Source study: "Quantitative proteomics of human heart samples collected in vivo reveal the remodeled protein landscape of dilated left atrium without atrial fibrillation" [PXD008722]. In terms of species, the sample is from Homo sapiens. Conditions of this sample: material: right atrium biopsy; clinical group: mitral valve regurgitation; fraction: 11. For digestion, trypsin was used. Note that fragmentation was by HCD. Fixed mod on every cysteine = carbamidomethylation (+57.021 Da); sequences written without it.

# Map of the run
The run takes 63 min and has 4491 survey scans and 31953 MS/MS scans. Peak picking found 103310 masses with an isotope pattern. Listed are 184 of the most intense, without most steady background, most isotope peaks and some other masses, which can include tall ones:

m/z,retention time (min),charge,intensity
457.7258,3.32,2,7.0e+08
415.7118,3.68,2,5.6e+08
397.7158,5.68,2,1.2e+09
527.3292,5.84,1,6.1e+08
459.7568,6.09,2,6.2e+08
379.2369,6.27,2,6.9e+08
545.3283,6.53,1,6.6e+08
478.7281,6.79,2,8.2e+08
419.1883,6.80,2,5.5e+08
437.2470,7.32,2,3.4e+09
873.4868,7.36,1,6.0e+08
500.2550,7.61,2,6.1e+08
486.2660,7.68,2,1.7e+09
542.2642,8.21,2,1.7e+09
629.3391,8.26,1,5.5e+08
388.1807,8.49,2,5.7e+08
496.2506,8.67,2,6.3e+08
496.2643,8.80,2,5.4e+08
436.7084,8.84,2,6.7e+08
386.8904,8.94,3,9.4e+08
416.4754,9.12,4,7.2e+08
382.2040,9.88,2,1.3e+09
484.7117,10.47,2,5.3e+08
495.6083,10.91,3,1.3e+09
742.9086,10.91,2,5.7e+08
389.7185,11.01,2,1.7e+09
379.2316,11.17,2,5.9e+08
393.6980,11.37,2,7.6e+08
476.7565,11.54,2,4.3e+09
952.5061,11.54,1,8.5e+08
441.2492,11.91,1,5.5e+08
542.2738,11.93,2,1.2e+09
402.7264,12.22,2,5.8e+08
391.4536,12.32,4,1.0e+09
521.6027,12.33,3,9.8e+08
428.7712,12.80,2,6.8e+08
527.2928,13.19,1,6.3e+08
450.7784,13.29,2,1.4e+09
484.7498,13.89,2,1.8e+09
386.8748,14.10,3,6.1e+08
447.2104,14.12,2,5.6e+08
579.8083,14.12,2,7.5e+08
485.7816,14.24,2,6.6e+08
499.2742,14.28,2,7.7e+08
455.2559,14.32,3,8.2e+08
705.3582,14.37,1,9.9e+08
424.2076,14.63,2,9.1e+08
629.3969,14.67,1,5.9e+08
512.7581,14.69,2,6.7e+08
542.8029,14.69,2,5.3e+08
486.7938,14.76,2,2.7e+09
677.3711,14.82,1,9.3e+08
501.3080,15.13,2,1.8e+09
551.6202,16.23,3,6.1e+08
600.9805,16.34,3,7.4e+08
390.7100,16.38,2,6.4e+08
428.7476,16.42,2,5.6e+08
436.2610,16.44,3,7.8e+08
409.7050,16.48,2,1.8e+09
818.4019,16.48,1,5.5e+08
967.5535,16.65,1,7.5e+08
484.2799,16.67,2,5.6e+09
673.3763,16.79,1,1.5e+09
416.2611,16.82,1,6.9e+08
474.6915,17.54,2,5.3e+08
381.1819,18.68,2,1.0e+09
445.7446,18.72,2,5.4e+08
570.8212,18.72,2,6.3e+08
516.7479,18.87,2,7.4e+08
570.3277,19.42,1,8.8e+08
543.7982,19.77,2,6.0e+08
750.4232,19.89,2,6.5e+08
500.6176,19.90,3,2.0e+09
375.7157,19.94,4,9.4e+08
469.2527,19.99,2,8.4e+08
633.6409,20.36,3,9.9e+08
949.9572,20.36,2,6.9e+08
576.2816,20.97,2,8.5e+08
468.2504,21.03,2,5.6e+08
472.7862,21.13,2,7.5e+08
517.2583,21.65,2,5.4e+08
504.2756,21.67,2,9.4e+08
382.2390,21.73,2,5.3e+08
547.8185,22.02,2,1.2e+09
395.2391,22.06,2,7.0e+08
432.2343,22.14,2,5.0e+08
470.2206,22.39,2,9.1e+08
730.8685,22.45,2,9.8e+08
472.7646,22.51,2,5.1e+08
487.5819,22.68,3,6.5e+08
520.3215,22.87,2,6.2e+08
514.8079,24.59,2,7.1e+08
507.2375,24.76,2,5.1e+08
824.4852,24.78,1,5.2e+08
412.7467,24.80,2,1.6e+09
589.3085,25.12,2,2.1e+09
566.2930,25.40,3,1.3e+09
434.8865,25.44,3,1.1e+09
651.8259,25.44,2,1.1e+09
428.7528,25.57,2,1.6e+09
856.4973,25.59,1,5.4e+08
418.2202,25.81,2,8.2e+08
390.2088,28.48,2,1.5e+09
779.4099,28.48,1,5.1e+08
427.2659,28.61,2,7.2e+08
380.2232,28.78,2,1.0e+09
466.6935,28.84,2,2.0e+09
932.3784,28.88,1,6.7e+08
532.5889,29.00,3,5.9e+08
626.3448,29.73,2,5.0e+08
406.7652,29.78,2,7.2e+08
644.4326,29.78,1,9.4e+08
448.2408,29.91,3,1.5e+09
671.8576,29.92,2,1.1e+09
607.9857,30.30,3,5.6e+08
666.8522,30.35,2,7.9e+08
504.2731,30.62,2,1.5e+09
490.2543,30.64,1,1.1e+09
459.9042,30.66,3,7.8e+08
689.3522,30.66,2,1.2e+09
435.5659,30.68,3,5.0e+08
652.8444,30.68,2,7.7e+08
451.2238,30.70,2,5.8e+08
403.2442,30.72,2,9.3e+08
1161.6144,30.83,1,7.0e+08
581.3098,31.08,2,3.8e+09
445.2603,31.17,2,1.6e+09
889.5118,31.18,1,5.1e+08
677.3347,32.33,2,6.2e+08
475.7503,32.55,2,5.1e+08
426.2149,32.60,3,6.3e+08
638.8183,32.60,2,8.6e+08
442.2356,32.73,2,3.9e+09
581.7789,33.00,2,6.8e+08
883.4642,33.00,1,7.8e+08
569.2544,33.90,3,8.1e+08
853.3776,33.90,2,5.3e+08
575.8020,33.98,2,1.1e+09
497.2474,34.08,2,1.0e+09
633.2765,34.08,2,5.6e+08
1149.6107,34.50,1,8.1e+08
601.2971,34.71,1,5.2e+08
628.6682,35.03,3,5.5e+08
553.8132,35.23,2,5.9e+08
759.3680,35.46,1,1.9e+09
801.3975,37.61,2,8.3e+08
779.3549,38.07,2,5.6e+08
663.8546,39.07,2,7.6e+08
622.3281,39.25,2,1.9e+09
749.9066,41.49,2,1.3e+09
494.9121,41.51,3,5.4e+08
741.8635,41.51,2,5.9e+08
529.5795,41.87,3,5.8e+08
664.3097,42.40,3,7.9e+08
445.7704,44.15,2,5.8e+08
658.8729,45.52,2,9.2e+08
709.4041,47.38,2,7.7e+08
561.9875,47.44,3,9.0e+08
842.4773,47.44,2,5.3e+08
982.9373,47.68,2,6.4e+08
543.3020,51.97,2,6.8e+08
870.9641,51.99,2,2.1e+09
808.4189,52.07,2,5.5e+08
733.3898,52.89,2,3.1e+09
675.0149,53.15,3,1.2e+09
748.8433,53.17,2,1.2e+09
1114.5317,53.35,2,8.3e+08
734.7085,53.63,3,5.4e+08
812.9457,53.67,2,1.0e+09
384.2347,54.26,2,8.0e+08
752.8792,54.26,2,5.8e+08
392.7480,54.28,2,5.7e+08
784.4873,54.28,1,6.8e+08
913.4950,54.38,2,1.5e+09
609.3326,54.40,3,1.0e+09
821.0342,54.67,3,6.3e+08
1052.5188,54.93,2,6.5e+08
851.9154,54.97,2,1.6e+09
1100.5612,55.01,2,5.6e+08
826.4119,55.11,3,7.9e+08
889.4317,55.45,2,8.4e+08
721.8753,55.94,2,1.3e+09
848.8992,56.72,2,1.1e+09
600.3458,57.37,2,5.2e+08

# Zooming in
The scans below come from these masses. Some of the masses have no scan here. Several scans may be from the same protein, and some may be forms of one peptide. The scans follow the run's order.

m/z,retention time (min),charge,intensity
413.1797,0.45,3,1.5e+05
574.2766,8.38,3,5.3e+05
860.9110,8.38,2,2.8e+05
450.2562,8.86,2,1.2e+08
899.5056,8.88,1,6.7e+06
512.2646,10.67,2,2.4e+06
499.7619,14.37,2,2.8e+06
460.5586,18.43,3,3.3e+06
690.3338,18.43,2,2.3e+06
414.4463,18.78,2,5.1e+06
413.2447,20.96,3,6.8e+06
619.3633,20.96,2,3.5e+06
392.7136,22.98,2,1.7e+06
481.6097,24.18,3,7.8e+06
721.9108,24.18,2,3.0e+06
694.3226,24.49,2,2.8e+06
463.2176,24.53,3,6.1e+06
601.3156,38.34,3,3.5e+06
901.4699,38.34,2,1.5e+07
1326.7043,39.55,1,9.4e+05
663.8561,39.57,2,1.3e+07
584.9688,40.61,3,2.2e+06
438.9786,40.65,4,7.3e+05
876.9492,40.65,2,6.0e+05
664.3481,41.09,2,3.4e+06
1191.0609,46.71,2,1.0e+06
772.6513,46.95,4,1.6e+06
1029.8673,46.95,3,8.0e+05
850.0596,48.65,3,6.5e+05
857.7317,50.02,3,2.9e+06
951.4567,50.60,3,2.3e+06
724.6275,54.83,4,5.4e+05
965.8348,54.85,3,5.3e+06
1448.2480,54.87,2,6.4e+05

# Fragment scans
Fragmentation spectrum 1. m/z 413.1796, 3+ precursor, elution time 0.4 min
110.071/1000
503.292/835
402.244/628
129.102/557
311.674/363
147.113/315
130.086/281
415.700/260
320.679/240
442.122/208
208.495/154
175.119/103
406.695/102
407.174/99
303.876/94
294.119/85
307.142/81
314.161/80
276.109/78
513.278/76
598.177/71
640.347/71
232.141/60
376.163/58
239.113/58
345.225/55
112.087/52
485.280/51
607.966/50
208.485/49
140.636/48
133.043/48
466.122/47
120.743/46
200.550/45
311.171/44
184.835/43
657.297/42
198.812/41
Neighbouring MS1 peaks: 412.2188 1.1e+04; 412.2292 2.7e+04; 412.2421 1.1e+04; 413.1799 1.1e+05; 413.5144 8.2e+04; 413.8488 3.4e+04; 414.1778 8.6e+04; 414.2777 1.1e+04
Identified fragments: no assignments
Candidate peptides: no peptide assigned

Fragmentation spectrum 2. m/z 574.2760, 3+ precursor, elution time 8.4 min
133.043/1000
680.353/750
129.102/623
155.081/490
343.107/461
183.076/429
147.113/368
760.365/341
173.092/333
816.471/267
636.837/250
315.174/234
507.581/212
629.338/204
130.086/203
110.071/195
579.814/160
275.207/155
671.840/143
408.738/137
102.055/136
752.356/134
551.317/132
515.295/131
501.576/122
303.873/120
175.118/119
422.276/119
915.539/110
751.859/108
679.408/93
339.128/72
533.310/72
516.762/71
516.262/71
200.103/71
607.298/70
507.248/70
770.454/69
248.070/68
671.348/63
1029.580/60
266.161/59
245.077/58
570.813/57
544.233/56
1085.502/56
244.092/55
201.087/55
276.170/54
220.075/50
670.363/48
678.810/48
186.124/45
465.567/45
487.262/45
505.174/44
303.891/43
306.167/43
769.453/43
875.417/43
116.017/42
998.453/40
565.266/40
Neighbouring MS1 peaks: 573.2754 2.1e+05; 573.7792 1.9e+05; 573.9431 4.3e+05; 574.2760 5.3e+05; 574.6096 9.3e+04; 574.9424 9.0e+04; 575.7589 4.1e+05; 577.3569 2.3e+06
Identified fragments:
- 147.113: y1
- 275.207: y2
- 422.276: y3
- 551.317: y4
- 679.408: y5
- 816.471: y6
- 408.738: y6++
- 915.539: y7
- 1029.580: y8
- 515.295: y8++
- 579.814: y9++
- 636.837: y10++
- 680.353: y11++
- 760.365: y12++
- 507.248: y12+++
- 201.087: b2
- 129.102: y1-H2O
- 130.086: y1-NH3
- 533.310: y4-H2O
- 570.813: y9-H2O++
- 671.348: y11-H2O++
- 671.840: y11-NH3++
- 751.859: y12-NH3++
- 183.076: b2-H2O
- 343.107: b3-H2O
- 102.055: a1
- 173.092: a2
- 220.075: int(CS-CO)
- 244.092: int(NE)
- 248.070: int(CS)
- 266.161: int(HK)
- 276.170: int(FK)
- 110.071: imm. H
- 133.043: imm. C(cam)
- 507.581: y12+++ iso1
- 752.356: y12-NH3++ iso1
Candidate peptides:
1) EACSNENVHKEFKK at M+1, 99%
Source protein: RNA-binding protein FXR2 (FXR2, P51116)

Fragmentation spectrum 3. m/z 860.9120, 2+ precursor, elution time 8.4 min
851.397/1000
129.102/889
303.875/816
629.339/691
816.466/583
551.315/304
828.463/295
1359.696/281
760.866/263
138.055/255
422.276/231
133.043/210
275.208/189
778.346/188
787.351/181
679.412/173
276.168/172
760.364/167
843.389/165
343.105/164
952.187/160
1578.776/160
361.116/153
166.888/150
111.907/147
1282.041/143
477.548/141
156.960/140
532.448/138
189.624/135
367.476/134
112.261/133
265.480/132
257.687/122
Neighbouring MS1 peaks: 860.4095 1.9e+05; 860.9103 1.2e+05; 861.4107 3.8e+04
Identified fragments:
- 275.208: y2
- 422.276: y3
- 551.315: y4
- 679.412: y5
- 816.466: y6
- 1359.696: y11
- 760.364: y12++
- 361.116: b3
- 787.351: b13++
- 129.102: y1-H2O
- 343.105: b3-H2O
- 778.346: b13-H2O++
- 851.397: p-H2O++
- 133.043: imm. C(cam)
- 760.866: y12++ iso1
Candidate peptides:
1) EACSNENVHKEFKK at M+1, 99%
Source protein: RNA-binding protein FXR2 (FXR2, P51116)

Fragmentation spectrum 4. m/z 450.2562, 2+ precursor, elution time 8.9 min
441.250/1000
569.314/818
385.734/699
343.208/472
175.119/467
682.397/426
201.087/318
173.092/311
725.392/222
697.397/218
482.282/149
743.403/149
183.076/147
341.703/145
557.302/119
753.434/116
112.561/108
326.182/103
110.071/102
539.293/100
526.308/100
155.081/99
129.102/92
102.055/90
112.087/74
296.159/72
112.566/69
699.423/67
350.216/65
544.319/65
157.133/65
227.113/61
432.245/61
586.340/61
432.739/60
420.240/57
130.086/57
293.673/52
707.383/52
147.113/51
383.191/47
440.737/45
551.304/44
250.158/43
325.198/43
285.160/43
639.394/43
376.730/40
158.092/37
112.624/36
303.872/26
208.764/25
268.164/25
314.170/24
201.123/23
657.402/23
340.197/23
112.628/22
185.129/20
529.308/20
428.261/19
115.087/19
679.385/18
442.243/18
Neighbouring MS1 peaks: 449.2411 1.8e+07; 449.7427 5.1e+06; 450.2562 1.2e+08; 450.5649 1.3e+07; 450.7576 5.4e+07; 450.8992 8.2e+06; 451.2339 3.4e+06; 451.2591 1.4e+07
Identified fragments:
- 175.119: y1
- 343.208: y3
- 250.158: y4++
- 586.340: y5
- 293.673: y5++
- 699.423: y6
- 350.216: y6++
- 385.734: y7++
- 201.087: b2
- 314.170: b3
- 557.302: b5
- 725.392: b7
- 158.092: y1-NH3
- 325.198: y3-H2O
- 326.182: y3-NH3
- 482.282: y4-NH3
- 569.314: y5-NH3
- 285.160: y5-NH3++
- 682.397: y6-NH3
- 341.703: y6-NH3++
- 753.434: y7-NH3
- 376.730: y7-H2O++
- 183.076: b2-H2O
- 296.159: b3-H2O
- 383.191: b4-H2O
- 539.293: b5-H2O
- 707.383: b7-H2O
- 102.055: a1
- 173.092: a2
- 529.308: a5
- 697.397: a7
- 441.250: p-H2O++
- 157.133: int(AL-CO)
- 185.129: int(AL)
- 201.123: int(LS)
- 428.261: int(ALSR)
- 112.087: imm. R-NH3
Candidate peptides:
1) EALSRPAR, 98%
Source protein: Alpha-1-syntrophin (SNTA1, Q13424)

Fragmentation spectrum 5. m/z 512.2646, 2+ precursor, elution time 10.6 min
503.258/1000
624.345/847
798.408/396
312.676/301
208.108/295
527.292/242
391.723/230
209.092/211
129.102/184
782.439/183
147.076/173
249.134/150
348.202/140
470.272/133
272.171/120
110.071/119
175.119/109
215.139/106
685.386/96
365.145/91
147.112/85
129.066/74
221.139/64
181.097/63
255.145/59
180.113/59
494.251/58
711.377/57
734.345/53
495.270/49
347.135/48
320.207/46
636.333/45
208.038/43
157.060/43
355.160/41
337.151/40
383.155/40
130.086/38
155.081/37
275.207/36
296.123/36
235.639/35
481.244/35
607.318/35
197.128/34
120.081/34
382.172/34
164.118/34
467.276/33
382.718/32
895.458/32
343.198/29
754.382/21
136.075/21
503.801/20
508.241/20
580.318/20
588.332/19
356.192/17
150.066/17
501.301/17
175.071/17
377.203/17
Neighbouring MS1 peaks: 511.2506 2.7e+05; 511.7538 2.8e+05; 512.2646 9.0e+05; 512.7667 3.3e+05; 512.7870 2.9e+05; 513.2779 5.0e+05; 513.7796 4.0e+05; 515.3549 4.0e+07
Identified fragments:
- 175.119: y1
- 272.171: y2
- 470.272: y4
- 527.292: y5
- 624.345: y6
- 312.676: y6++
- 711.377: y7
- 356.192: y7++
- 798.408: y8
- 895.458: y9
- 255.145: y2-NH3
- 607.318: y6-NH3
- 208.108: b2-H2O
- 209.092: b2-NH3
- 296.123: b3-NH3
- 382.172: b4-H2O
- 383.155: b4-NH3
- 734.345: b8-H2O
- 503.258: p-H2O++
- 147.076: int(SS-CO)
- 155.081: int(PG)
- 157.060: int(SS-H2O)
- 175.071: int(SS)
Candidate peptides:
1) QPSSPGPTPR, 99%
Source protein: Alpha-1-syntrophin (SNTA1, Q13424)

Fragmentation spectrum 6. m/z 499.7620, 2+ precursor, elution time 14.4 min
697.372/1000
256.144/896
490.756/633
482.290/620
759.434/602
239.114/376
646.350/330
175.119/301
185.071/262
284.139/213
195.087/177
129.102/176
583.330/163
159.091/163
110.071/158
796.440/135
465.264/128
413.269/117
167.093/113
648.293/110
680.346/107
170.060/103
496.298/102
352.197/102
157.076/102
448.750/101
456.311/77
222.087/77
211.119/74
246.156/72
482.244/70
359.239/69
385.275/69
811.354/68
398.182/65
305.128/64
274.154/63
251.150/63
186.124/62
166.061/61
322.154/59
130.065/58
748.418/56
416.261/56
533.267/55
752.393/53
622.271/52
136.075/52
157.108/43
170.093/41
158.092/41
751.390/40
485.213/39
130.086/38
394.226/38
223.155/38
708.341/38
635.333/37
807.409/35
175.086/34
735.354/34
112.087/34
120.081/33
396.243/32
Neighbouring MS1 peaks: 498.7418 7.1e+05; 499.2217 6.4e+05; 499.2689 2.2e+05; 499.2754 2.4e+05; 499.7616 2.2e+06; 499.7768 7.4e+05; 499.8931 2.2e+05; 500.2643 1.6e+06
Identified fragments: no assignments
Candidate peptides: not identified

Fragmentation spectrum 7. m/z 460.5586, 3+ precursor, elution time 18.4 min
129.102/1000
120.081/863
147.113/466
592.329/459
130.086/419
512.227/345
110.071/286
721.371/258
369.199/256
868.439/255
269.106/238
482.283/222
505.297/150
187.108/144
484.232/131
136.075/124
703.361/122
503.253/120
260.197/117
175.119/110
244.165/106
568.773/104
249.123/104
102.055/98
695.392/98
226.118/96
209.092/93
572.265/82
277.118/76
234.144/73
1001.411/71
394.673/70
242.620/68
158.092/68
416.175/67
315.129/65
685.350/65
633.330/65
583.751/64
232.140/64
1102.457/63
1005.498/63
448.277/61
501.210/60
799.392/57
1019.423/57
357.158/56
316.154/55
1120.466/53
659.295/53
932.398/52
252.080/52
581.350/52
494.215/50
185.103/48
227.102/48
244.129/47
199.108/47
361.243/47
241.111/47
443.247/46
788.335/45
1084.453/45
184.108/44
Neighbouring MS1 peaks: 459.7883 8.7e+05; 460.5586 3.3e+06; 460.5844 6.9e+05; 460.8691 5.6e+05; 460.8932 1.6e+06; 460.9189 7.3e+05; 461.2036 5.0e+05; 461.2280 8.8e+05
Identified fragments:
- 147.113: y1
- 260.197: y2
- 361.243: y3
- 448.277: y4
- 505.297: y5
- 592.329: y6
- 721.371: y7
- 868.439: y8
- 1005.498: y9
- 503.253: y9++
- 568.773: y10++
- 244.129: b2
- 512.227: b4
- 659.295: b5
- 788.335: b6
- 394.673: b6++
- 932.398: b8
- 1019.423: b9
- 1120.466: b10
- 129.102: y1-H2O
- 130.086: y1-NH3
- 703.361: y7-H2O
- 226.118: b2-H2O
- 227.102: b2-NH3
- 357.158: b3-H2O
- 494.215: b4-H2O
- 1001.411: b9-H2O
- 501.210: b9-H2O++
- 1102.457: b10-H2O
- 484.232: a4
- 241.111: int(MH-CO)
- 249.123: int(FE-CO)
- 269.106: int(MH)
- 277.118: int(FE)
- 416.175: int(MHF)
- 102.055: imm. E
- 110.071: imm. H
- 120.081: imm. F
Candidate peptides:
1) DKMHFESGSTLK, 99%
Source protein: Ubiquitin carboxyl-terminal hydrolase isozyme L3 (UCHL3, P15374)

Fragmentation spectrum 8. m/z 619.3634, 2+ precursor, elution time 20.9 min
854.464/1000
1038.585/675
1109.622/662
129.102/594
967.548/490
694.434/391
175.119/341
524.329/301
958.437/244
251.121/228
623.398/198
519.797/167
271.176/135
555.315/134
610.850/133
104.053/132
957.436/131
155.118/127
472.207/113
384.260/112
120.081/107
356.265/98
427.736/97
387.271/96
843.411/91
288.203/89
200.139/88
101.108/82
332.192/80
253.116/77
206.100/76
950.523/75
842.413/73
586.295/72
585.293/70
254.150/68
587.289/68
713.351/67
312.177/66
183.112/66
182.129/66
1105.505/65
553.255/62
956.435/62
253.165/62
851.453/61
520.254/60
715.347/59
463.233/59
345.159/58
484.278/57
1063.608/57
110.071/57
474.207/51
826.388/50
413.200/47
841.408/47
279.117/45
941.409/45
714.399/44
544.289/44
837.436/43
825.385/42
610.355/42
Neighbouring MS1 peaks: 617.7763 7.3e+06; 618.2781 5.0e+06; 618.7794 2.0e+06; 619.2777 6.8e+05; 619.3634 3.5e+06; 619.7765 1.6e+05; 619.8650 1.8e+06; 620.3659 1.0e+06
Identified fragments:
- 175.119: y1
- 288.203: y2
- 387.271: y3
- 524.329: y4
- 623.398: y5
- 694.434: y6
- 854.464: y7
- 427.736: y7++
- 967.548: y8
- 484.278: y8++
- 1038.585: y9
- 519.797: y9++
- 1109.622: y10
- 555.315: y10++
- 200.139: b2
- 271.176: b3
- 384.260: b4
- 544.289: b5
- 714.399: b7
- 851.453: b8
- 950.523: b9
- 1063.608: b10
- 837.436: y7-NH3
- 182.129: b2-H2O
- 183.112: b2-NH3
- 253.165: b3-H2O
- 254.150: b3-NH3
- 101.108: a1
- 356.265: a4
- 610.355: p-H2O++
- 610.850: p-NH3++
- 345.159: int(ALC)
- 110.071: imm. H
Candidate peptides:
1) KAALCAVHVIR, 99%
Source protein: AP-1 complex subunit gamma-1 (AP1G1, O43747)

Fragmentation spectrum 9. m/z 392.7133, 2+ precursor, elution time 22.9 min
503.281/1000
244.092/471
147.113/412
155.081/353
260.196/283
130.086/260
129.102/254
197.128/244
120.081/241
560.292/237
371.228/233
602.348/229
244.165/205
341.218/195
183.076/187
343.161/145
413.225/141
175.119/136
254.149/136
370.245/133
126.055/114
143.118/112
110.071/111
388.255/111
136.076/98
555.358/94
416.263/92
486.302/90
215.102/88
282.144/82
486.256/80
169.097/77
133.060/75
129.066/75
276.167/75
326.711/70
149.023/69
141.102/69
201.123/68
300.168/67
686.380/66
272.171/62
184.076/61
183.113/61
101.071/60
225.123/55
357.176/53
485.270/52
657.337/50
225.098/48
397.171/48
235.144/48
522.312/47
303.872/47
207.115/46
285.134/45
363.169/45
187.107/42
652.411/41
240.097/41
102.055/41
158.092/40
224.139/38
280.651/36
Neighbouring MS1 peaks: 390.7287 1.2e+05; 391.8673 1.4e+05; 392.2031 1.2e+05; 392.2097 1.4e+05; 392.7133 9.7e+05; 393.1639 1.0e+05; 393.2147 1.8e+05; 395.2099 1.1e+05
Identified fragments:
- 147.113: y1
- 260.196: y2
- 388.255: y3
- 503.281: y4
- 602.348: y5
- 183.076: b2
- 282.144: b3
- 397.171: b4
- 129.102: y1-H2O
- 130.086: y1-NH3
- 370.245: y3-H2O
- 371.228: y3-NH3
- 485.270: y4-H2O
- 486.256: y4-NH3
- 155.081: a2
- 254.149: a3
- 187.107: int(VD-CO)
- 215.102: int(VD)
- 244.092: int(DQ)
- 343.161: int(VDQ)
- 357.176: int(DQI)
- 101.071: imm. Q
Candidate peptides:
1) (pyro)-QAVDQIK, 99%
Source protein: Ezrin (EZR, P15311)

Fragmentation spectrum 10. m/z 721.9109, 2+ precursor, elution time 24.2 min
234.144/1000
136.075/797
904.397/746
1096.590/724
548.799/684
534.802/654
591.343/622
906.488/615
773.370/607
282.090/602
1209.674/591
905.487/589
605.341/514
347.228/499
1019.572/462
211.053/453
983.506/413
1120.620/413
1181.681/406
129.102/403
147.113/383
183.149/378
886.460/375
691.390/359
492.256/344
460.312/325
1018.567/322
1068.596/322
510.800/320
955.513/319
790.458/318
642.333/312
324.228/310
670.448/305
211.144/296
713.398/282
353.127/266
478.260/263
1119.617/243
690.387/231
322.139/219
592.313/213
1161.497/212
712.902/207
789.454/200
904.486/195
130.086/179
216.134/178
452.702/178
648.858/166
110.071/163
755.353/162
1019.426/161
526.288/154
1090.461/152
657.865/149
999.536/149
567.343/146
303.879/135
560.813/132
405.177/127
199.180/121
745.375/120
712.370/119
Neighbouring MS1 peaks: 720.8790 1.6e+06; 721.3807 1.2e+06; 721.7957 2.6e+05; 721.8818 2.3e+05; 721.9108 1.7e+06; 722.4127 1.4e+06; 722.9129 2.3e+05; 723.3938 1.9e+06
Identified fragments:
- 147.113: y1
- 234.144: y2
- 347.228: y3
- 460.312: y4
- 670.448: y6
- 642.333: b6
- 773.370: b7
- 983.506: b9
- 492.256: b9++
- 1096.590: b10
- 548.799: b10++
- 1209.674: b11
- 605.341: b11++
- 648.858: b12++
- 129.102: y1-H2O
- 130.086: y1-NH3
- 216.134: y2-H2O
- 755.353: b7-H2O
- 745.375: a7
- 955.513: a9
- 1068.596: a10
- 1181.681: a11
- 712.902: p-H2O++
- 713.398: p-NH3++
- 324.228: int(PIL)
Candidate peptides:
1) GGRENKMPILISK, 99%
Source protein: Alpha-1-syntrophin (SNTA1, Q13424)
Probably mixed in: TGYTLDVTTGQRK/2 at m/z 720.38, with b3 322.139, y6 690.387, y7 789.454, y8 904.486

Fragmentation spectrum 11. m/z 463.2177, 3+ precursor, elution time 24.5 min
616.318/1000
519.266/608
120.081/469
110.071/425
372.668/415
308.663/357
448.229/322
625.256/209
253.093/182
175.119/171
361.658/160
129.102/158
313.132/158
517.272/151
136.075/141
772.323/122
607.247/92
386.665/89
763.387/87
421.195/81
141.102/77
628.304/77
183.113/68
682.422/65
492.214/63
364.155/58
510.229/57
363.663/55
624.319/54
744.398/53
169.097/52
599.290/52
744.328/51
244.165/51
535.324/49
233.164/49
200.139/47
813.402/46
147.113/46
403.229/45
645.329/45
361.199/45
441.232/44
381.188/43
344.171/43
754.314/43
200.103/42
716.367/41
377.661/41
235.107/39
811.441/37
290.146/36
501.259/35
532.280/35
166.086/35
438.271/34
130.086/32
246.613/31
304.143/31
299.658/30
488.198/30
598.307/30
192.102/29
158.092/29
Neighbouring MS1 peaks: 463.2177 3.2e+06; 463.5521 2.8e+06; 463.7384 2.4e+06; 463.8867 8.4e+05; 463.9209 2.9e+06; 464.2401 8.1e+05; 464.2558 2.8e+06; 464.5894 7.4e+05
Identified fragments:
- 175.119: y1
- 361.199: y2
- 448.229: y3
- 519.266: y4
- 616.318: y5
- 308.663: y5++
- 763.387: y6
- 253.093: b2
- 381.188: b3
- 510.229: b4
- 625.256: b5
- 313.132: b5++
- 772.323: b6
- 386.665: b6++
- 158.092: y1-NH3
- 344.171: y2-NH3
- 501.259: y4-H2O
- 598.307: y5-H2O
- 599.290: y5-NH3
- 299.658: y5-H2O++
- 492.214: b4-H2O
- 246.613: b4-H2O++
- 607.247: b5-H2O
- 754.314: b6-H2O
- 377.661: b6-H2O++
- 744.328: a6
- 141.102: int(PA-CO)
- 169.097: int(PA)
- 488.198: int(DKED)
- 110.071: imm. H
- 120.081: imm. F
Candidate peptides:
1) HDKEDFPASWR, 99%
Source protein: Bis(5'-adenosyl)-triphosphatase (FHIT, P49789)

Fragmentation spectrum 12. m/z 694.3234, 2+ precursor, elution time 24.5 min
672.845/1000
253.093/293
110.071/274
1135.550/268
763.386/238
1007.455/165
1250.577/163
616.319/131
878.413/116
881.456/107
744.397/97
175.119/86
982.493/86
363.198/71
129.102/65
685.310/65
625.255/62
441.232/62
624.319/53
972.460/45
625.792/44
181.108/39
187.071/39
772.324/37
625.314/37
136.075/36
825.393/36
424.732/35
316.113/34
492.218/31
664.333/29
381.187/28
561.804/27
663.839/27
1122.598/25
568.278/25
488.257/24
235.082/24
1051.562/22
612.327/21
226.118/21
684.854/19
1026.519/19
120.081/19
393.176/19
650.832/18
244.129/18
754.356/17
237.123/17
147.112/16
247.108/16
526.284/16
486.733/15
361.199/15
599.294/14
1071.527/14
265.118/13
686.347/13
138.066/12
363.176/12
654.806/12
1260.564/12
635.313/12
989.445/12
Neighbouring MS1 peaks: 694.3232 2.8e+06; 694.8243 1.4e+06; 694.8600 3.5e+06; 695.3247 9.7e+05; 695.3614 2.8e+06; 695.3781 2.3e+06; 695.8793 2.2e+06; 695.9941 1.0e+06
The same neutral mass as scan 11, in a different charge state and at about the same time. Recurring here: that scan's b2, b3, b5, b6, y1, y2, y5 and y6.
Identified fragments:
- 175.119: y1
- 361.199: y2
- 616.319: y5
- 763.386: y6
- 878.413: y7
- 1007.455: y8
- 1135.550: y9
- 568.278: y9++
- 1250.577: y10
- 625.792: y10++
- 253.093: b2
- 381.187: b3
- 625.255: b5
- 772.324: b6
- 599.294: y5-NH3
- 989.445: y8-H2O
- 235.082: b2-H2O
- 363.176: b3-H2O
- 492.218: b4-H2O
- 685.310: p-H2O++
- 244.129: int(DK)
- 110.071: imm. H
- 120.081: imm. F
Candidate peptides:
1) HDKEDFPASWR, 99%
Source protein: Bis(5'-adenosyl)-triphosphatase (FHIT, P49789)

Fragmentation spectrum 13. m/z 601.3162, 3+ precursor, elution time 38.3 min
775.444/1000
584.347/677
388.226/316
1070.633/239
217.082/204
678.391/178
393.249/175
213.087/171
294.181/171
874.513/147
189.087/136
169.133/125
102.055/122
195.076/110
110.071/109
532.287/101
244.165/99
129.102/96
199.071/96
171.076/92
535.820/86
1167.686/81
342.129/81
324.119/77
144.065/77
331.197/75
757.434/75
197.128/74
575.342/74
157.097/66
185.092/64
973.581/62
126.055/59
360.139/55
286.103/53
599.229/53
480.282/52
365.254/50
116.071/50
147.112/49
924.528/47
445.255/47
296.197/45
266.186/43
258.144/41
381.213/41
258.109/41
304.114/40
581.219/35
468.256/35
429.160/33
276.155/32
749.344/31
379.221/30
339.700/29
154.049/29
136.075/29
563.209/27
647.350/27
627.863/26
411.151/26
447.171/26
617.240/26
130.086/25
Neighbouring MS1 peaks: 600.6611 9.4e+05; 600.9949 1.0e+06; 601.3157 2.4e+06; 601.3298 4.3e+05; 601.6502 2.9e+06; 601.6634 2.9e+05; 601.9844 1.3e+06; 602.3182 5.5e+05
Identified fragments:
- 147.112: y1
- 244.165: y2
- 331.197: y3
- 468.256: y4
- 678.391: y6
- 339.700: y6++
- 775.444: y7
- 388.226: y7++
- 874.513: y8
- 973.581: y9
- 1070.633: y10
- 535.820: y10++
- 1167.686: y11
- 584.347: y11++
- 627.863: y12++
- 144.065: b1
- 360.139: b3
- 447.171: b4
- 129.102: y1-H2O
- 130.086: y1-NH3
- 157.097: y3-H2O++
- 757.434: y7-H2O
- 379.221: y7-H2O++
- 575.342: y11-H2O++
- 213.087: b2-H2O
- 342.129: b3-H2O
- 429.160: b4-H2O
- 617.240: b6-H2O
- 116.071: a1
- 169.133: int(PV-CO)
- 171.076: int(ST-H2O)
- 185.092: int(SP)
- 189.087: int(ST)
- 197.128: int(PV)
- 199.071: int(SE-H2O)
- 217.082: int(SE)
- 286.103: int(SES-H2O)
- 294.181: int(PPV)
- 296.197: int(PVV)
- 304.114: int(SES)
- 381.213: int(SPPV)
- 393.249: int(PPVV)
- 445.255: int(PPLH)
- 532.287: int(PPLHS)
- 102.055: imm. E
- 110.071: imm. H
Candidate peptides:
1) (ac)-TSESTSPPVVPPLHSPK, 99%
Source protein: Cold shock domain-containing protein C2 (CSDC2, Q9Y534)

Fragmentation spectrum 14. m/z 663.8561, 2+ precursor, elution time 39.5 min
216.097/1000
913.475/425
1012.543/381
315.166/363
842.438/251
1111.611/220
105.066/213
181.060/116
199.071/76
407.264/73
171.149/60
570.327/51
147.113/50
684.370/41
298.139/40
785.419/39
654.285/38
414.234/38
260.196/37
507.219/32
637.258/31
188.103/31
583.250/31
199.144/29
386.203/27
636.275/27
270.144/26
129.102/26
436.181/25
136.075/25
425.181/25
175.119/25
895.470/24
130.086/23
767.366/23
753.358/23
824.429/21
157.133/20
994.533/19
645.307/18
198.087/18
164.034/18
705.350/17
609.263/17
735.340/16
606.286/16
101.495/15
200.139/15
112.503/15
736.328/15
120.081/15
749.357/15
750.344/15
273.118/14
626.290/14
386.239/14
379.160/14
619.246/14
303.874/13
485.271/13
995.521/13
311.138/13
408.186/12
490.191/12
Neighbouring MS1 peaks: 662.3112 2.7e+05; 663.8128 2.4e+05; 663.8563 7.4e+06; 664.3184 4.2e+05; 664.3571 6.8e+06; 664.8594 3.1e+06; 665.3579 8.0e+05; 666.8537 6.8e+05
Identified fragments:
- 147.113: y1
- 260.196: y2
- 407.264: y3
- 570.327: y4
- 684.370: y5
- 785.419: y6
- 842.438: y7
- 913.475: y8
- 1012.543: y9
- 1111.611: y10
- 216.097: b2
- 315.166: b3
- 414.234: b4
- 485.271: b5
- 129.102: y1-H2O
- 130.086: y1-NH3
- 824.429: y7-H2O
- 895.470: y8-H2O
- 994.533: y9-H2O
- 995.521: y9-NH3
- 198.087: b2-H2O
- 199.071: b2-NH3
- 298.139: b3-NH3
- 188.103: a2
- 386.239: a4
- 171.149: int(VV-CO)
- 199.144: int(VV)
- 273.118: int(GTN)
- 311.138: int(YF)
- 379.160: int(TNY)
- 425.181: int(NYF)
- 436.181: int(GTNY)
- 120.081: imm. F
- 136.075: imm. Y
Candidate peptides:
1) SQVVAGTNYFIK, 99%
Source protein: Cystatin-B (CSTB, P04080)

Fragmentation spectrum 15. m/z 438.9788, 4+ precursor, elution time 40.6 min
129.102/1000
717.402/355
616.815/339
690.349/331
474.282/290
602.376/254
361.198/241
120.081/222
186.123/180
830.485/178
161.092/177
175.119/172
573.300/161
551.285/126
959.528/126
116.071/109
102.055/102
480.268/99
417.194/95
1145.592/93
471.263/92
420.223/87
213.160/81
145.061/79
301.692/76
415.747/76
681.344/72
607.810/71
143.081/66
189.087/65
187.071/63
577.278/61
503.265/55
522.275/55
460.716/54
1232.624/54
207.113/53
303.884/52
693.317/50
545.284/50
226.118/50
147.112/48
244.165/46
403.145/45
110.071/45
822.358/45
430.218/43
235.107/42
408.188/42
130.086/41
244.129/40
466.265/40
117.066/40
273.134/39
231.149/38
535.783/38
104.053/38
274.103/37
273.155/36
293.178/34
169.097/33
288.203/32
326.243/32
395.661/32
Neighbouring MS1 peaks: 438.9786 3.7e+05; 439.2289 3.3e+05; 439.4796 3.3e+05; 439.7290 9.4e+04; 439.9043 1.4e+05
Identified fragments:
- 175.119: y1
- 361.198: y2
- 474.282: y3
- 602.376: y4
- 301.692: y4++
- 717.402: y5
- 830.485: y6
- 415.747: y6++
- 959.528: y7
- 480.268: y7++
- 1145.592: y9
- 573.300: y9++
- 1232.624: y10
- 616.815: y10++
- 690.349: y11++
- 503.265: y12+++
- 522.275: y13+++
- 551.285: y14+++
- 189.087: b2
- 293.178: y4-NH3++
- 471.263: y7-H2O++
- 535.783: y8-H2O++
- 607.810: y10-H2O++
- 681.344: y11-H2O++
- 161.092: a2
- 117.066: int(SG-CO)
- 145.061: int(SG)
- 186.123: int(GK)
- 187.071: int(GE)
- 207.113: int(FS-CO)
- 235.107: int(FS)
- 244.129: int(DK)
- 273.155: int(SGK)
- 274.103: int(SGE)
- 403.145: int(SGEE)
- 420.223: int(SGKF)
- 102.055: imm. E
- 120.081: imm. F
Candidate peptides:
1) TSGKFSGEELDKLWR, 99%
Source protein: Alpha-2-macroglobulin receptor-associated protein (LRPAP1, P30533)

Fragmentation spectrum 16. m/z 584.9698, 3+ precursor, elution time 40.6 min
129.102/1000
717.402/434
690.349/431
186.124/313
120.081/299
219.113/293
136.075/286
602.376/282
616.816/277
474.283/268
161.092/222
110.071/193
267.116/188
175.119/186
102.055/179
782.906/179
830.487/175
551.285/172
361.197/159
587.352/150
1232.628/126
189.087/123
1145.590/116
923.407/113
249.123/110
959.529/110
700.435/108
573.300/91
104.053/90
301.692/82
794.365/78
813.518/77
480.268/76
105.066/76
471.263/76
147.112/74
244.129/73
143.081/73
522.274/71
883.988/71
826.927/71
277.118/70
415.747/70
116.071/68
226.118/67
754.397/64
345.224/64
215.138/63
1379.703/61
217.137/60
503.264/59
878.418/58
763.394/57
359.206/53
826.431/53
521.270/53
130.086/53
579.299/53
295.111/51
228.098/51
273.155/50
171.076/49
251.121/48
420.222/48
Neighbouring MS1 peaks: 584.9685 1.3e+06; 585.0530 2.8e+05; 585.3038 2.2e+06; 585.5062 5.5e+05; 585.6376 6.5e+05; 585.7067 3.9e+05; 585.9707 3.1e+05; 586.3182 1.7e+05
Same neutral mass as scan 15, in a different charge state and at about the same time. The peaks in common include scan 15's y7++, y9, y9++, y10, y10++, y11++, y13+++ and y14+++.
Identified fragments:
- 175.119: y1
- 361.197: y2
- 474.283: y3
- 602.376: y4
- 301.692: y4++
- 717.402: y5
- 359.206: y5++
- 830.487: y6
- 415.747: y6++
- 959.529: y7
- 480.268: y7++
- 1145.590: y9
- 573.300: y9++
- 1232.628: y10
- 616.816: y10++
- 1379.703: y11
- 690.349: y11++
- 754.397: y12++
- 782.906: y13++
- 522.274: y13+++
- 826.431: y14++
- 551.285: y14+++
- 189.087: b2
- 521.270: b5
- 794.365: b8
- 923.407: b9
- 471.263: y7-H2O++
- 171.076: b2-H2O
- 228.098: b3-H2O
- 503.264: b5-H2O
- 161.092: a2
- 186.124: int(GK)
- 244.129: int(DK)
- 273.155: int(SGK)
- 420.222: int(SGKF)
- 102.055: imm. E
- 120.081: imm. F
- 826.927: y14++ iso1
Candidate peptides:
1) TSGKFSGEELDKLWR, 99%
Source protein: Alpha-2-macroglobulin receptor-associated protein (LRPAP1, P30533)

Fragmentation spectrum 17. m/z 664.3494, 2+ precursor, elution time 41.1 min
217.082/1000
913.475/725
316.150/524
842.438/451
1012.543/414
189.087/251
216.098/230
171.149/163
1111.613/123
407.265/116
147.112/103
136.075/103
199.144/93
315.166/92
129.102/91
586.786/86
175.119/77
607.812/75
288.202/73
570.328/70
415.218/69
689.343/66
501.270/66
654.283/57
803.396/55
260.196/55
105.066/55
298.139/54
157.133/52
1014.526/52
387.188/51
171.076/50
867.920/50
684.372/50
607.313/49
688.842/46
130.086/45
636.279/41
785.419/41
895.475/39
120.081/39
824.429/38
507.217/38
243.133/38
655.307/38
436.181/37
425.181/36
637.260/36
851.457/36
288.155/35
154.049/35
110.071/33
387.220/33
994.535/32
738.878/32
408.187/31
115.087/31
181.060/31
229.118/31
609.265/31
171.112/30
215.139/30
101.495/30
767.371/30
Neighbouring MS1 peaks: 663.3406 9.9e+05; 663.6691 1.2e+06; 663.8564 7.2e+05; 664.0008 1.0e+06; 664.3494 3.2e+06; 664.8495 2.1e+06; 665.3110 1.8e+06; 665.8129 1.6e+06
Compared with scan 14, this peptide measures about 0.99 Da heavier. Shared peaks include scan 14's y3, y4, y5, y6, y7, y8, y9 and y10. Shifted by that mass: scan 14's b2 to 217.082, b3 to 316.150, b4 to 415.218.
Identified fragments:
- 147.112: y1
- 260.196: y2
- 407.265: y3
- 570.328: y4
- 684.372: y5
- 785.419: y6
- 842.438: y7
- 913.475: y8
- 1012.543: y9
- 1111.613: y10
- 217.082: b2
- 316.150: b3
- 415.218: b4
- 129.102: y1-H2O
- 130.086: y1-NH3
- 824.429: y7-H2O
- 994.535: y9-H2O
- 298.139: b3-H2O
- 189.087: a2
- 288.155: a3
- 387.220: a4
- 171.112: int(VA)
- 171.149: int(VV-CO)
- 199.144: int(VV)
- 216.098: int(TN)
- 229.118: int(Q(deam)V)
- 425.181: int(NYF)
- 436.181: int(GTNY)
- 120.081: imm. F
- 136.075: imm. Y
Candidate peptides:
1) SQ(deam)VVAGTNYFIK, 98%
Source protein: Cystatin-B (CSTB, P04080)

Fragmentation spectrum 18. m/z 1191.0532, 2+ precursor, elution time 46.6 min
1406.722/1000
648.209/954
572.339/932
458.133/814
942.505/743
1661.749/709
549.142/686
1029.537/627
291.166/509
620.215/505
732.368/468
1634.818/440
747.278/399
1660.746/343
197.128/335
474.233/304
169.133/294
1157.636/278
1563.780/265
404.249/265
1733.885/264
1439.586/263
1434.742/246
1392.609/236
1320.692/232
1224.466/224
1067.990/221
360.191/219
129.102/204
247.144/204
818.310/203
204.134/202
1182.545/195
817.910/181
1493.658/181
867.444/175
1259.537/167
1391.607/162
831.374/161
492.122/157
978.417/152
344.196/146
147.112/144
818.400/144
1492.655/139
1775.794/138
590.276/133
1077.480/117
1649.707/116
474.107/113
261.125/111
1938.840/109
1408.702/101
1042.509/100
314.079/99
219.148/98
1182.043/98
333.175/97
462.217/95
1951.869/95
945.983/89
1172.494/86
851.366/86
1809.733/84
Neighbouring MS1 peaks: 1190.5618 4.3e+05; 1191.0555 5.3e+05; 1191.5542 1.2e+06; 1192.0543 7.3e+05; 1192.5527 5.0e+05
Identified fragments:
- 147.112: y1
- 333.175: y3
- 462.217: y4
- 590.276: y5
- 818.400: y7
- 978.417: y8
- 1077.480: y9
- 1392.609: y12
- 1493.658: y13
- 1661.749: y15
- 831.374: y15++
- 1775.794: y16
- 1938.840: y17
- 1067.990: y19++
- 247.144: b2
- 344.196: b3
- 129.102: y1-H2O
- 219.148: a2
- 1182.043: p-H2O++
- 1182.545: p-NH3++
Candidate peptides:
1) VFPVYNPATGEQ(deam)VCEVQEADK, 45%
2) VFPVYN(deam)PATGEQVCEVQEADK, 35%
Localization is not certain.
Source protein: Retinal dehydrogenase 2 (ALDH1A2, O94788)

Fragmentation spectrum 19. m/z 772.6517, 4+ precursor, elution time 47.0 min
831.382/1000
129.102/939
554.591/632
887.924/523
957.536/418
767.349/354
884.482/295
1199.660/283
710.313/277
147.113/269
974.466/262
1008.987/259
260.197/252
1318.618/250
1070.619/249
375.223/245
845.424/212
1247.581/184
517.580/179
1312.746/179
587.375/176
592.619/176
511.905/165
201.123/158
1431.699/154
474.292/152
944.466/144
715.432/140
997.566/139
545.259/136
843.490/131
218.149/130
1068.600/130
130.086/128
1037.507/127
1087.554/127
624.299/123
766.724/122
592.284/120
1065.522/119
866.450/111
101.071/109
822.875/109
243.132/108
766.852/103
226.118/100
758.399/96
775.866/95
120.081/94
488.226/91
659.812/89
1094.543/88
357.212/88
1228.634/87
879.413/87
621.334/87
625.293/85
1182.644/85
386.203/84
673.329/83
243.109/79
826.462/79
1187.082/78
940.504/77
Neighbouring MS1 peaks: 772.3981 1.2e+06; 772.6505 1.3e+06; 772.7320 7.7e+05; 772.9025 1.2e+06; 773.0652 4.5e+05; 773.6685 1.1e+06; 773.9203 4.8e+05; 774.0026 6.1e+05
Identified fragments:
- 147.113: y1
- 260.197: y2
- 375.223: y3
- 474.292: y4
- 587.375: y5
- 715.432: y6
- 843.490: y7
- 957.536: y8
- 1070.619: y9
- 1199.660: y10
- 1312.746: y11
- 866.450: b8
- 488.226: b14+++
- 767.349: b15++
- 511.905: b15+++
- 831.382: b16++
- 554.591: b16+++
- 887.924: b17++
- 592.284: b17+++
- 944.466: b18++
- 1008.987: b19++
- 1065.522: b20++
- 129.102: y1-H2O
- 130.086: y1-NH3
- 357.212: y3-H2O
- 826.462: y7-NH3
- 940.504: y8-NH3
- 1182.644: y10-NH3
- 226.118: b2-NH3
- 822.875: b16-NH3++
- 879.413: b17-NH3++
- 243.109: int(NQ)
- 243.132: int(LE)
- 101.071: imm. Q
- 592.619: b17+++ iso1
Candidate peptides:
1) KNPPSARN(deam)GGHETDAQILELNQQLVDLK at M+1, 85%
2) KN(deam)PPSARNGGHETDAQILELNQQLVDLK at M+1, 5%
Source protein: Microtubule-associated protein RP/EB family member 3 (MAPRE3, Q9UPY8)

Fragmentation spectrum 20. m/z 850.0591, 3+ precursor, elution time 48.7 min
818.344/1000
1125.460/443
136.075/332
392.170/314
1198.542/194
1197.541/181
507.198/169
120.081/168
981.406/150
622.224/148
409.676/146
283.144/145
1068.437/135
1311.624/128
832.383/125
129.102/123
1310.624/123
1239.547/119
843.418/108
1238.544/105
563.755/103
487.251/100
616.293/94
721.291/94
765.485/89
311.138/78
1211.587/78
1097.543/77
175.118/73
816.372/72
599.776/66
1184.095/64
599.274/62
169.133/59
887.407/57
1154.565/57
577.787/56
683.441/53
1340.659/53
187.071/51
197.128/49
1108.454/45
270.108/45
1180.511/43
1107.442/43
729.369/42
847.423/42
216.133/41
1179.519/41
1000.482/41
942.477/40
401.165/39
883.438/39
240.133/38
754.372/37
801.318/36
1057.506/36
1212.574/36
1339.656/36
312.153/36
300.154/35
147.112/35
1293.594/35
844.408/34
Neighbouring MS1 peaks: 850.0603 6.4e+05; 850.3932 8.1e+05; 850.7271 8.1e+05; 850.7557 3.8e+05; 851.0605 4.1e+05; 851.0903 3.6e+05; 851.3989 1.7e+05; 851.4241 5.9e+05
Identified fragments:
- 175.118: y1
- 392.170: y3
- 507.198: y4
- 622.224: y5
- 721.291: y6
- 818.344: y7
- 409.676: y7++
- 981.406: y8
- 1068.437: y9
- 1125.460: y10
- 1238.544: y11
- 311.138: b2
- 754.372: b6
- 563.755: b9++
- 1197.541: b10
- 599.274: b10++
- 1310.624: b11
- 801.318: y7-NH3
- 401.165: y7-NH3++
- 1107.442: y10-H2O
- 1179.519: b10-H2O
- 1180.511: b10-NH3
- 1293.594: b11-NH3
- 283.144: a2
- 169.133: int(PV-CO)
- 187.071: int(DA)
- 197.128: int(PV)
- 216.133: int(SK)
- 300.154: int(DAL)
- 312.153: int(PVD)
- 120.081: imm. F
- 136.075: imm. Y
- 599.776: b10++ iso1
- 1108.454: y10-H2O iso1
- 1198.542: b10 iso1
- 1239.547: y11 iso1
- 1311.624: b11 iso1
Candidate peptides:
1) FYSKLDQEDALLGSYPVDDGCR, 99%
Source protein: Tubulin-folding cofactor B (TBCB, Q99426)

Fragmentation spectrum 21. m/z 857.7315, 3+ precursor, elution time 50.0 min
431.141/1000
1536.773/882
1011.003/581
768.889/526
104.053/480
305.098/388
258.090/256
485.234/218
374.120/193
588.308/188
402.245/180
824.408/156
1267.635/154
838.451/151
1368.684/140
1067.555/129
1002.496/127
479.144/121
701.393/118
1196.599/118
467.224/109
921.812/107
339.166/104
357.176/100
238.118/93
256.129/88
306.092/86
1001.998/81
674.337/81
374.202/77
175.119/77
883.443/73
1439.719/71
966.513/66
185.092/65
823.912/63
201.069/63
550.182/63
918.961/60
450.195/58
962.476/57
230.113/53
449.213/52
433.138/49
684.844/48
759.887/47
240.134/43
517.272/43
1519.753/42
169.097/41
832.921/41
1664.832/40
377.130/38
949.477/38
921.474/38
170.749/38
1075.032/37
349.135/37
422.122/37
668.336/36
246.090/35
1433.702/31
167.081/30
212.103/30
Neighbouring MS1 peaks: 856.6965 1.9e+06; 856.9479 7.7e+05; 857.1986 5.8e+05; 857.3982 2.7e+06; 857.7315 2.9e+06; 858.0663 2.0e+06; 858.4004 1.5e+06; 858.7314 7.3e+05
Identified fragments:
- 175.119: y1
- 402.245: y3
- 517.272: y4
- 588.308: y5
- 701.393: y6
- 838.451: y7
- 966.513: y8
- 1067.555: y9
- 1196.599: y10
- 1267.635: y11
- 1368.684: y12
- 684.844: y12++
- 1439.719: y13
- 1536.773: y14
- 768.889: y14++
- 1664.832: y15
- 832.921: y15++
- 883.443: y16++
- 918.961: y17++
- 962.476: y18++
- 1011.003: y19++
- 1075.032: y21++
- 949.477: y8-NH3
- 1519.753: y14-NH3
- 759.887: y14-H2O++
- 823.912: y15-H2O++
- 824.408: y15-NH3++
- 1001.998: y19-H2O++
- 1002.496: y19-NH3++
- 167.081: int(PS-H2O)
- 169.097: int(AP)
- 185.092: int(PS)
- 212.103: int(TQ-H2O)
- 230.113: int(TQ)
- 238.118: int(APS-H2O)
- 256.129: int(APS)
- 357.176: int(PSAT)
- 485.234: int(PSATQ)
- 104.053: imm. M
Candidate peptides:
1) MMCGAPSATQPATAETQHIADQVR, 99%
Source protein: Cystatin-B (CSTB, P04080)

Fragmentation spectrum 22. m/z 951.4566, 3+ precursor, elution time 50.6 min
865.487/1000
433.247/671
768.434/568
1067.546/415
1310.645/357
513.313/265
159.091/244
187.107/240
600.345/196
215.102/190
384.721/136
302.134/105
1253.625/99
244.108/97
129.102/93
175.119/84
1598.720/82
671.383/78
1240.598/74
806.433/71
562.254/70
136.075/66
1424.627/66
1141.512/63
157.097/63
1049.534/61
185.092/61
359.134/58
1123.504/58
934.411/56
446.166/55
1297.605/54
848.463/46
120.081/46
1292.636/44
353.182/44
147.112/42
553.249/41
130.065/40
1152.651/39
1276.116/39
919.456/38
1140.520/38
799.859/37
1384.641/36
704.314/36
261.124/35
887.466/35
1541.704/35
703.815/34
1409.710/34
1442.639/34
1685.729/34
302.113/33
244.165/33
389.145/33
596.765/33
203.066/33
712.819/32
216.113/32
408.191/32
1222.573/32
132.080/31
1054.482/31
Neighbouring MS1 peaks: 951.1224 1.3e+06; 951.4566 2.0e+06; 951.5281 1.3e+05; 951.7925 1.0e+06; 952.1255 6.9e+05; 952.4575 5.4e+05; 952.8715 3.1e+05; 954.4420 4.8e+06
Identified fragments:
- 175.119: y1
- 513.313: y4
- 600.345: y5
- 671.383: y6
- 768.434: y7
- 384.721: y7++
- 865.487: y8
- 433.247: y8++
- 1067.546: y10
- 1253.625: y11
- 1310.645: y12
- 1409.710: y13
- 215.102: b2
- 302.134: b3
- 562.254: b5
- 1140.520: b10
- 1442.639: b14
- 1541.704: b15
- 1598.720: b16
- 848.463: y8-NH3
- 1049.534: y10-H2O
- 1292.636: y12-H2O
- 1424.627: b14-H2O
- 712.819: b14-H2O++
- 187.107: a2
- 129.102: int(VG-CO)
- 157.097: int(VG)
- 185.092: int(SP)
- 203.066: int(N(deam)S)
- 216.113: int(GW-CO)
- 244.108: int(GW)
- 261.124: int(PY)
- 302.113: int(WD)
- 353.182: int(SPPA)
- 359.134: int(GWD)
- 389.145: int(WDS)
- 408.191: int(PYF)
- 446.166: int(GWDS)
- 120.081: imm. F
- 136.075: imm. Y
- 159.091: imm. W
Candidate peptides:
1) DVSPYFKN(deam)STGGTSVGWDSPPASPLQR at M+1, 90%
Source protein: Alpha-1-syntrophin (SNTA1, Q13424)

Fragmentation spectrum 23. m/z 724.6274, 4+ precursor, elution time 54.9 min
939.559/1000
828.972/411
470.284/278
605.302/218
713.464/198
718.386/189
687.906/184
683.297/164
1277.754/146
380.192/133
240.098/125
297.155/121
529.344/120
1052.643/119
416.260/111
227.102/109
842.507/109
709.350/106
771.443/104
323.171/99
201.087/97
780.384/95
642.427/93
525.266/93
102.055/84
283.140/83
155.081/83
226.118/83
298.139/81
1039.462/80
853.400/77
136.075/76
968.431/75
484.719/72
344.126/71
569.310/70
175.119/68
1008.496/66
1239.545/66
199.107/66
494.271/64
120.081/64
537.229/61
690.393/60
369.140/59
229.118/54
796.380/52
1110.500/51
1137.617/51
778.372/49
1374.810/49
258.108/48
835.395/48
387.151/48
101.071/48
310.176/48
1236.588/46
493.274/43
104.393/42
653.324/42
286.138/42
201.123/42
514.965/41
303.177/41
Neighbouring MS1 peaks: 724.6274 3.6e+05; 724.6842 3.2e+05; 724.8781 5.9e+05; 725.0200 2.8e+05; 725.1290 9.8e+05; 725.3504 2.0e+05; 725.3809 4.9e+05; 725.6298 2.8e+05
Identified fragments:
- 175.119: y1
- 303.177: y2
- 416.260: y3
- 529.344: y4
- 642.427: y5
- 713.464: y6
- 842.507: y7
- 939.559: y8
- 470.284: y8++
- 1052.643: y9
- 1277.754: y11
- 1374.810: y12
- 687.906: y12++
- 828.972: y16++
- 258.108: b2
- 387.151: b3
- 683.297: b6
- 796.380: b7
- 968.431: b9
- 1039.462: b10
- 1110.500: b11
- 1239.545: b12
- 771.443: y15-H2O++
- 240.098: b2-H2O
- 369.140: b3-H2O
- 537.229: b5-H2O
- 778.372: b7-H2O
- 102.055: a1
- 155.081: int(PG)
- 199.107: int(EP-CO)
- 201.087: int(AE)
- 201.123: int(LN(deam)-CO)
- 226.118: int(PQ)
- 227.102: int(EP)
- 229.118: int(LN(deam))
- 283.140: int(PGAG)
- 286.138: int(LN(deam)G)
- 297.155: int(PAQ)
- 298.139: int(EPA)
- 323.171: int(PPQ)
- 380.192: int(GPPQ)
- 525.266: int(PAQLN(deam))
- 101.071: imm. Q
Candidate peptides:
1) EQEPAQLN(deam)GAAEPGAGPPQLPEALLLQR, 95%
Source protein: Alpha-1-syntrophin (SNTA1, Q13424)

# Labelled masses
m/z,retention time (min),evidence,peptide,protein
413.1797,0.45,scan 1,unassigned,-
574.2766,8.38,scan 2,EACSNENVHKEFKK at M+1,FXR2
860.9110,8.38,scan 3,EACSNENVHKEFKK at M+1,FXR2
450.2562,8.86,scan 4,EALSRPAR,SNTA1
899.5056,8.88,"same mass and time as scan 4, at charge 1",EALSRPAR,SNTA1
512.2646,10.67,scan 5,QPSSPGPTPR,SNTA1
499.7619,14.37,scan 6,unassigned,-
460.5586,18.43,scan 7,DKMHFESGSTLK,UCHL3
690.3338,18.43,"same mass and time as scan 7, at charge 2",DKMHFESGSTLK,UCHL3
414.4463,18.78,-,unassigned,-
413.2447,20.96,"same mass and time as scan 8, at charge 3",KAALCAVHVIR,AP1G1
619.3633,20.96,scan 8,KAALCAVHVIR,AP1G1
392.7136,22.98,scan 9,(pyro)-QAVDQIK,EZR
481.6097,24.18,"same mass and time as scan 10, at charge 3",GGRENKMPILISK,SNTA1
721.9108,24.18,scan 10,GGRENKMPILISK,SNTA1
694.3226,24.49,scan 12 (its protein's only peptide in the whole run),HDKEDFPASWR,FHIT (rests on one peptide)
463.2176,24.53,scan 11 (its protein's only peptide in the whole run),HDKEDFPASWR,FHIT (rests on one peptide)
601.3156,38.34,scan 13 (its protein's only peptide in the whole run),(ac)-TSESTSPPVVPPLHSPK,CSDC2 (rests on one peptide)
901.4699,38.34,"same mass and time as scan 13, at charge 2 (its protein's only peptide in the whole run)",(ac)-TSESTSPPVVPPLHSPK,CSDC2 (rests on one peptide)
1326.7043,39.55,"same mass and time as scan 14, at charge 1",SQVVAGTNYFIK,CSTB
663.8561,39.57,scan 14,SQVVAGTNYFIK,CSTB
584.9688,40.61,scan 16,TSGKFSGEELDKLWR,LRPAP1
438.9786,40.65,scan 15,TSGKFSGEELDKLWR,LRPAP1
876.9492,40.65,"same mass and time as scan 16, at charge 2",TSGKFSGEELDKLWR,LRPAP1
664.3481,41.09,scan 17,SQ(deam)VVAGTNYFIK,CSTB
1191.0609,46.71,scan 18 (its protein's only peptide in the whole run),VFPVYNPATGEQ(deam)VCEVQEADK (site uncertain),ALDH1A2 (rests on one peptide)
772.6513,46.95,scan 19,KNPPSARN(deam)GGHETDAQILELNQQLVDLK at M+1,MAPRE3
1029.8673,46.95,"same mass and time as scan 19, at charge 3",KNPPSARN(deam)GGHETDAQILELNQQLVDLK at M+1,MAPRE3
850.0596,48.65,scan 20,FYSKLDQEDALLGSYPVDDGCR,TBCB
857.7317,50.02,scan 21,MMCGAPSATQPATAETQHIADQVR,CSTB
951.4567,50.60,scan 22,DVSPYFKN(deam)STGGTSVGWDSPPASPLQR at M+1,SNTA1
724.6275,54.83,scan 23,EQEPAQLN(deam)GAAEPGAGPPQLPEALLLQR,SNTA1
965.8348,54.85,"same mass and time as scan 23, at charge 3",EQEPAQLN(deam)GAAEPGAGPPQLPEALLLQR,SNTA1
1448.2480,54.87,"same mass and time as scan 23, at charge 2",EQEPAQLN(deam)GAAEPGAGPPQLPEALLLQR,SNTA1

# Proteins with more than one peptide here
- Scans 4, 5, 10, 22 and 23: 5 peptides of Alpha-1-syntrophin (SNTA1, Q13424). These scans cover residues 58-85, 104-116, 171-207 and 332-339 of its 505 residues.
- Scans 14, 17 and 21: 2 peptides of Cystatin-B (CSTB, P04080). These scans cover residues 1-24 and 45-56 of its 98 residues.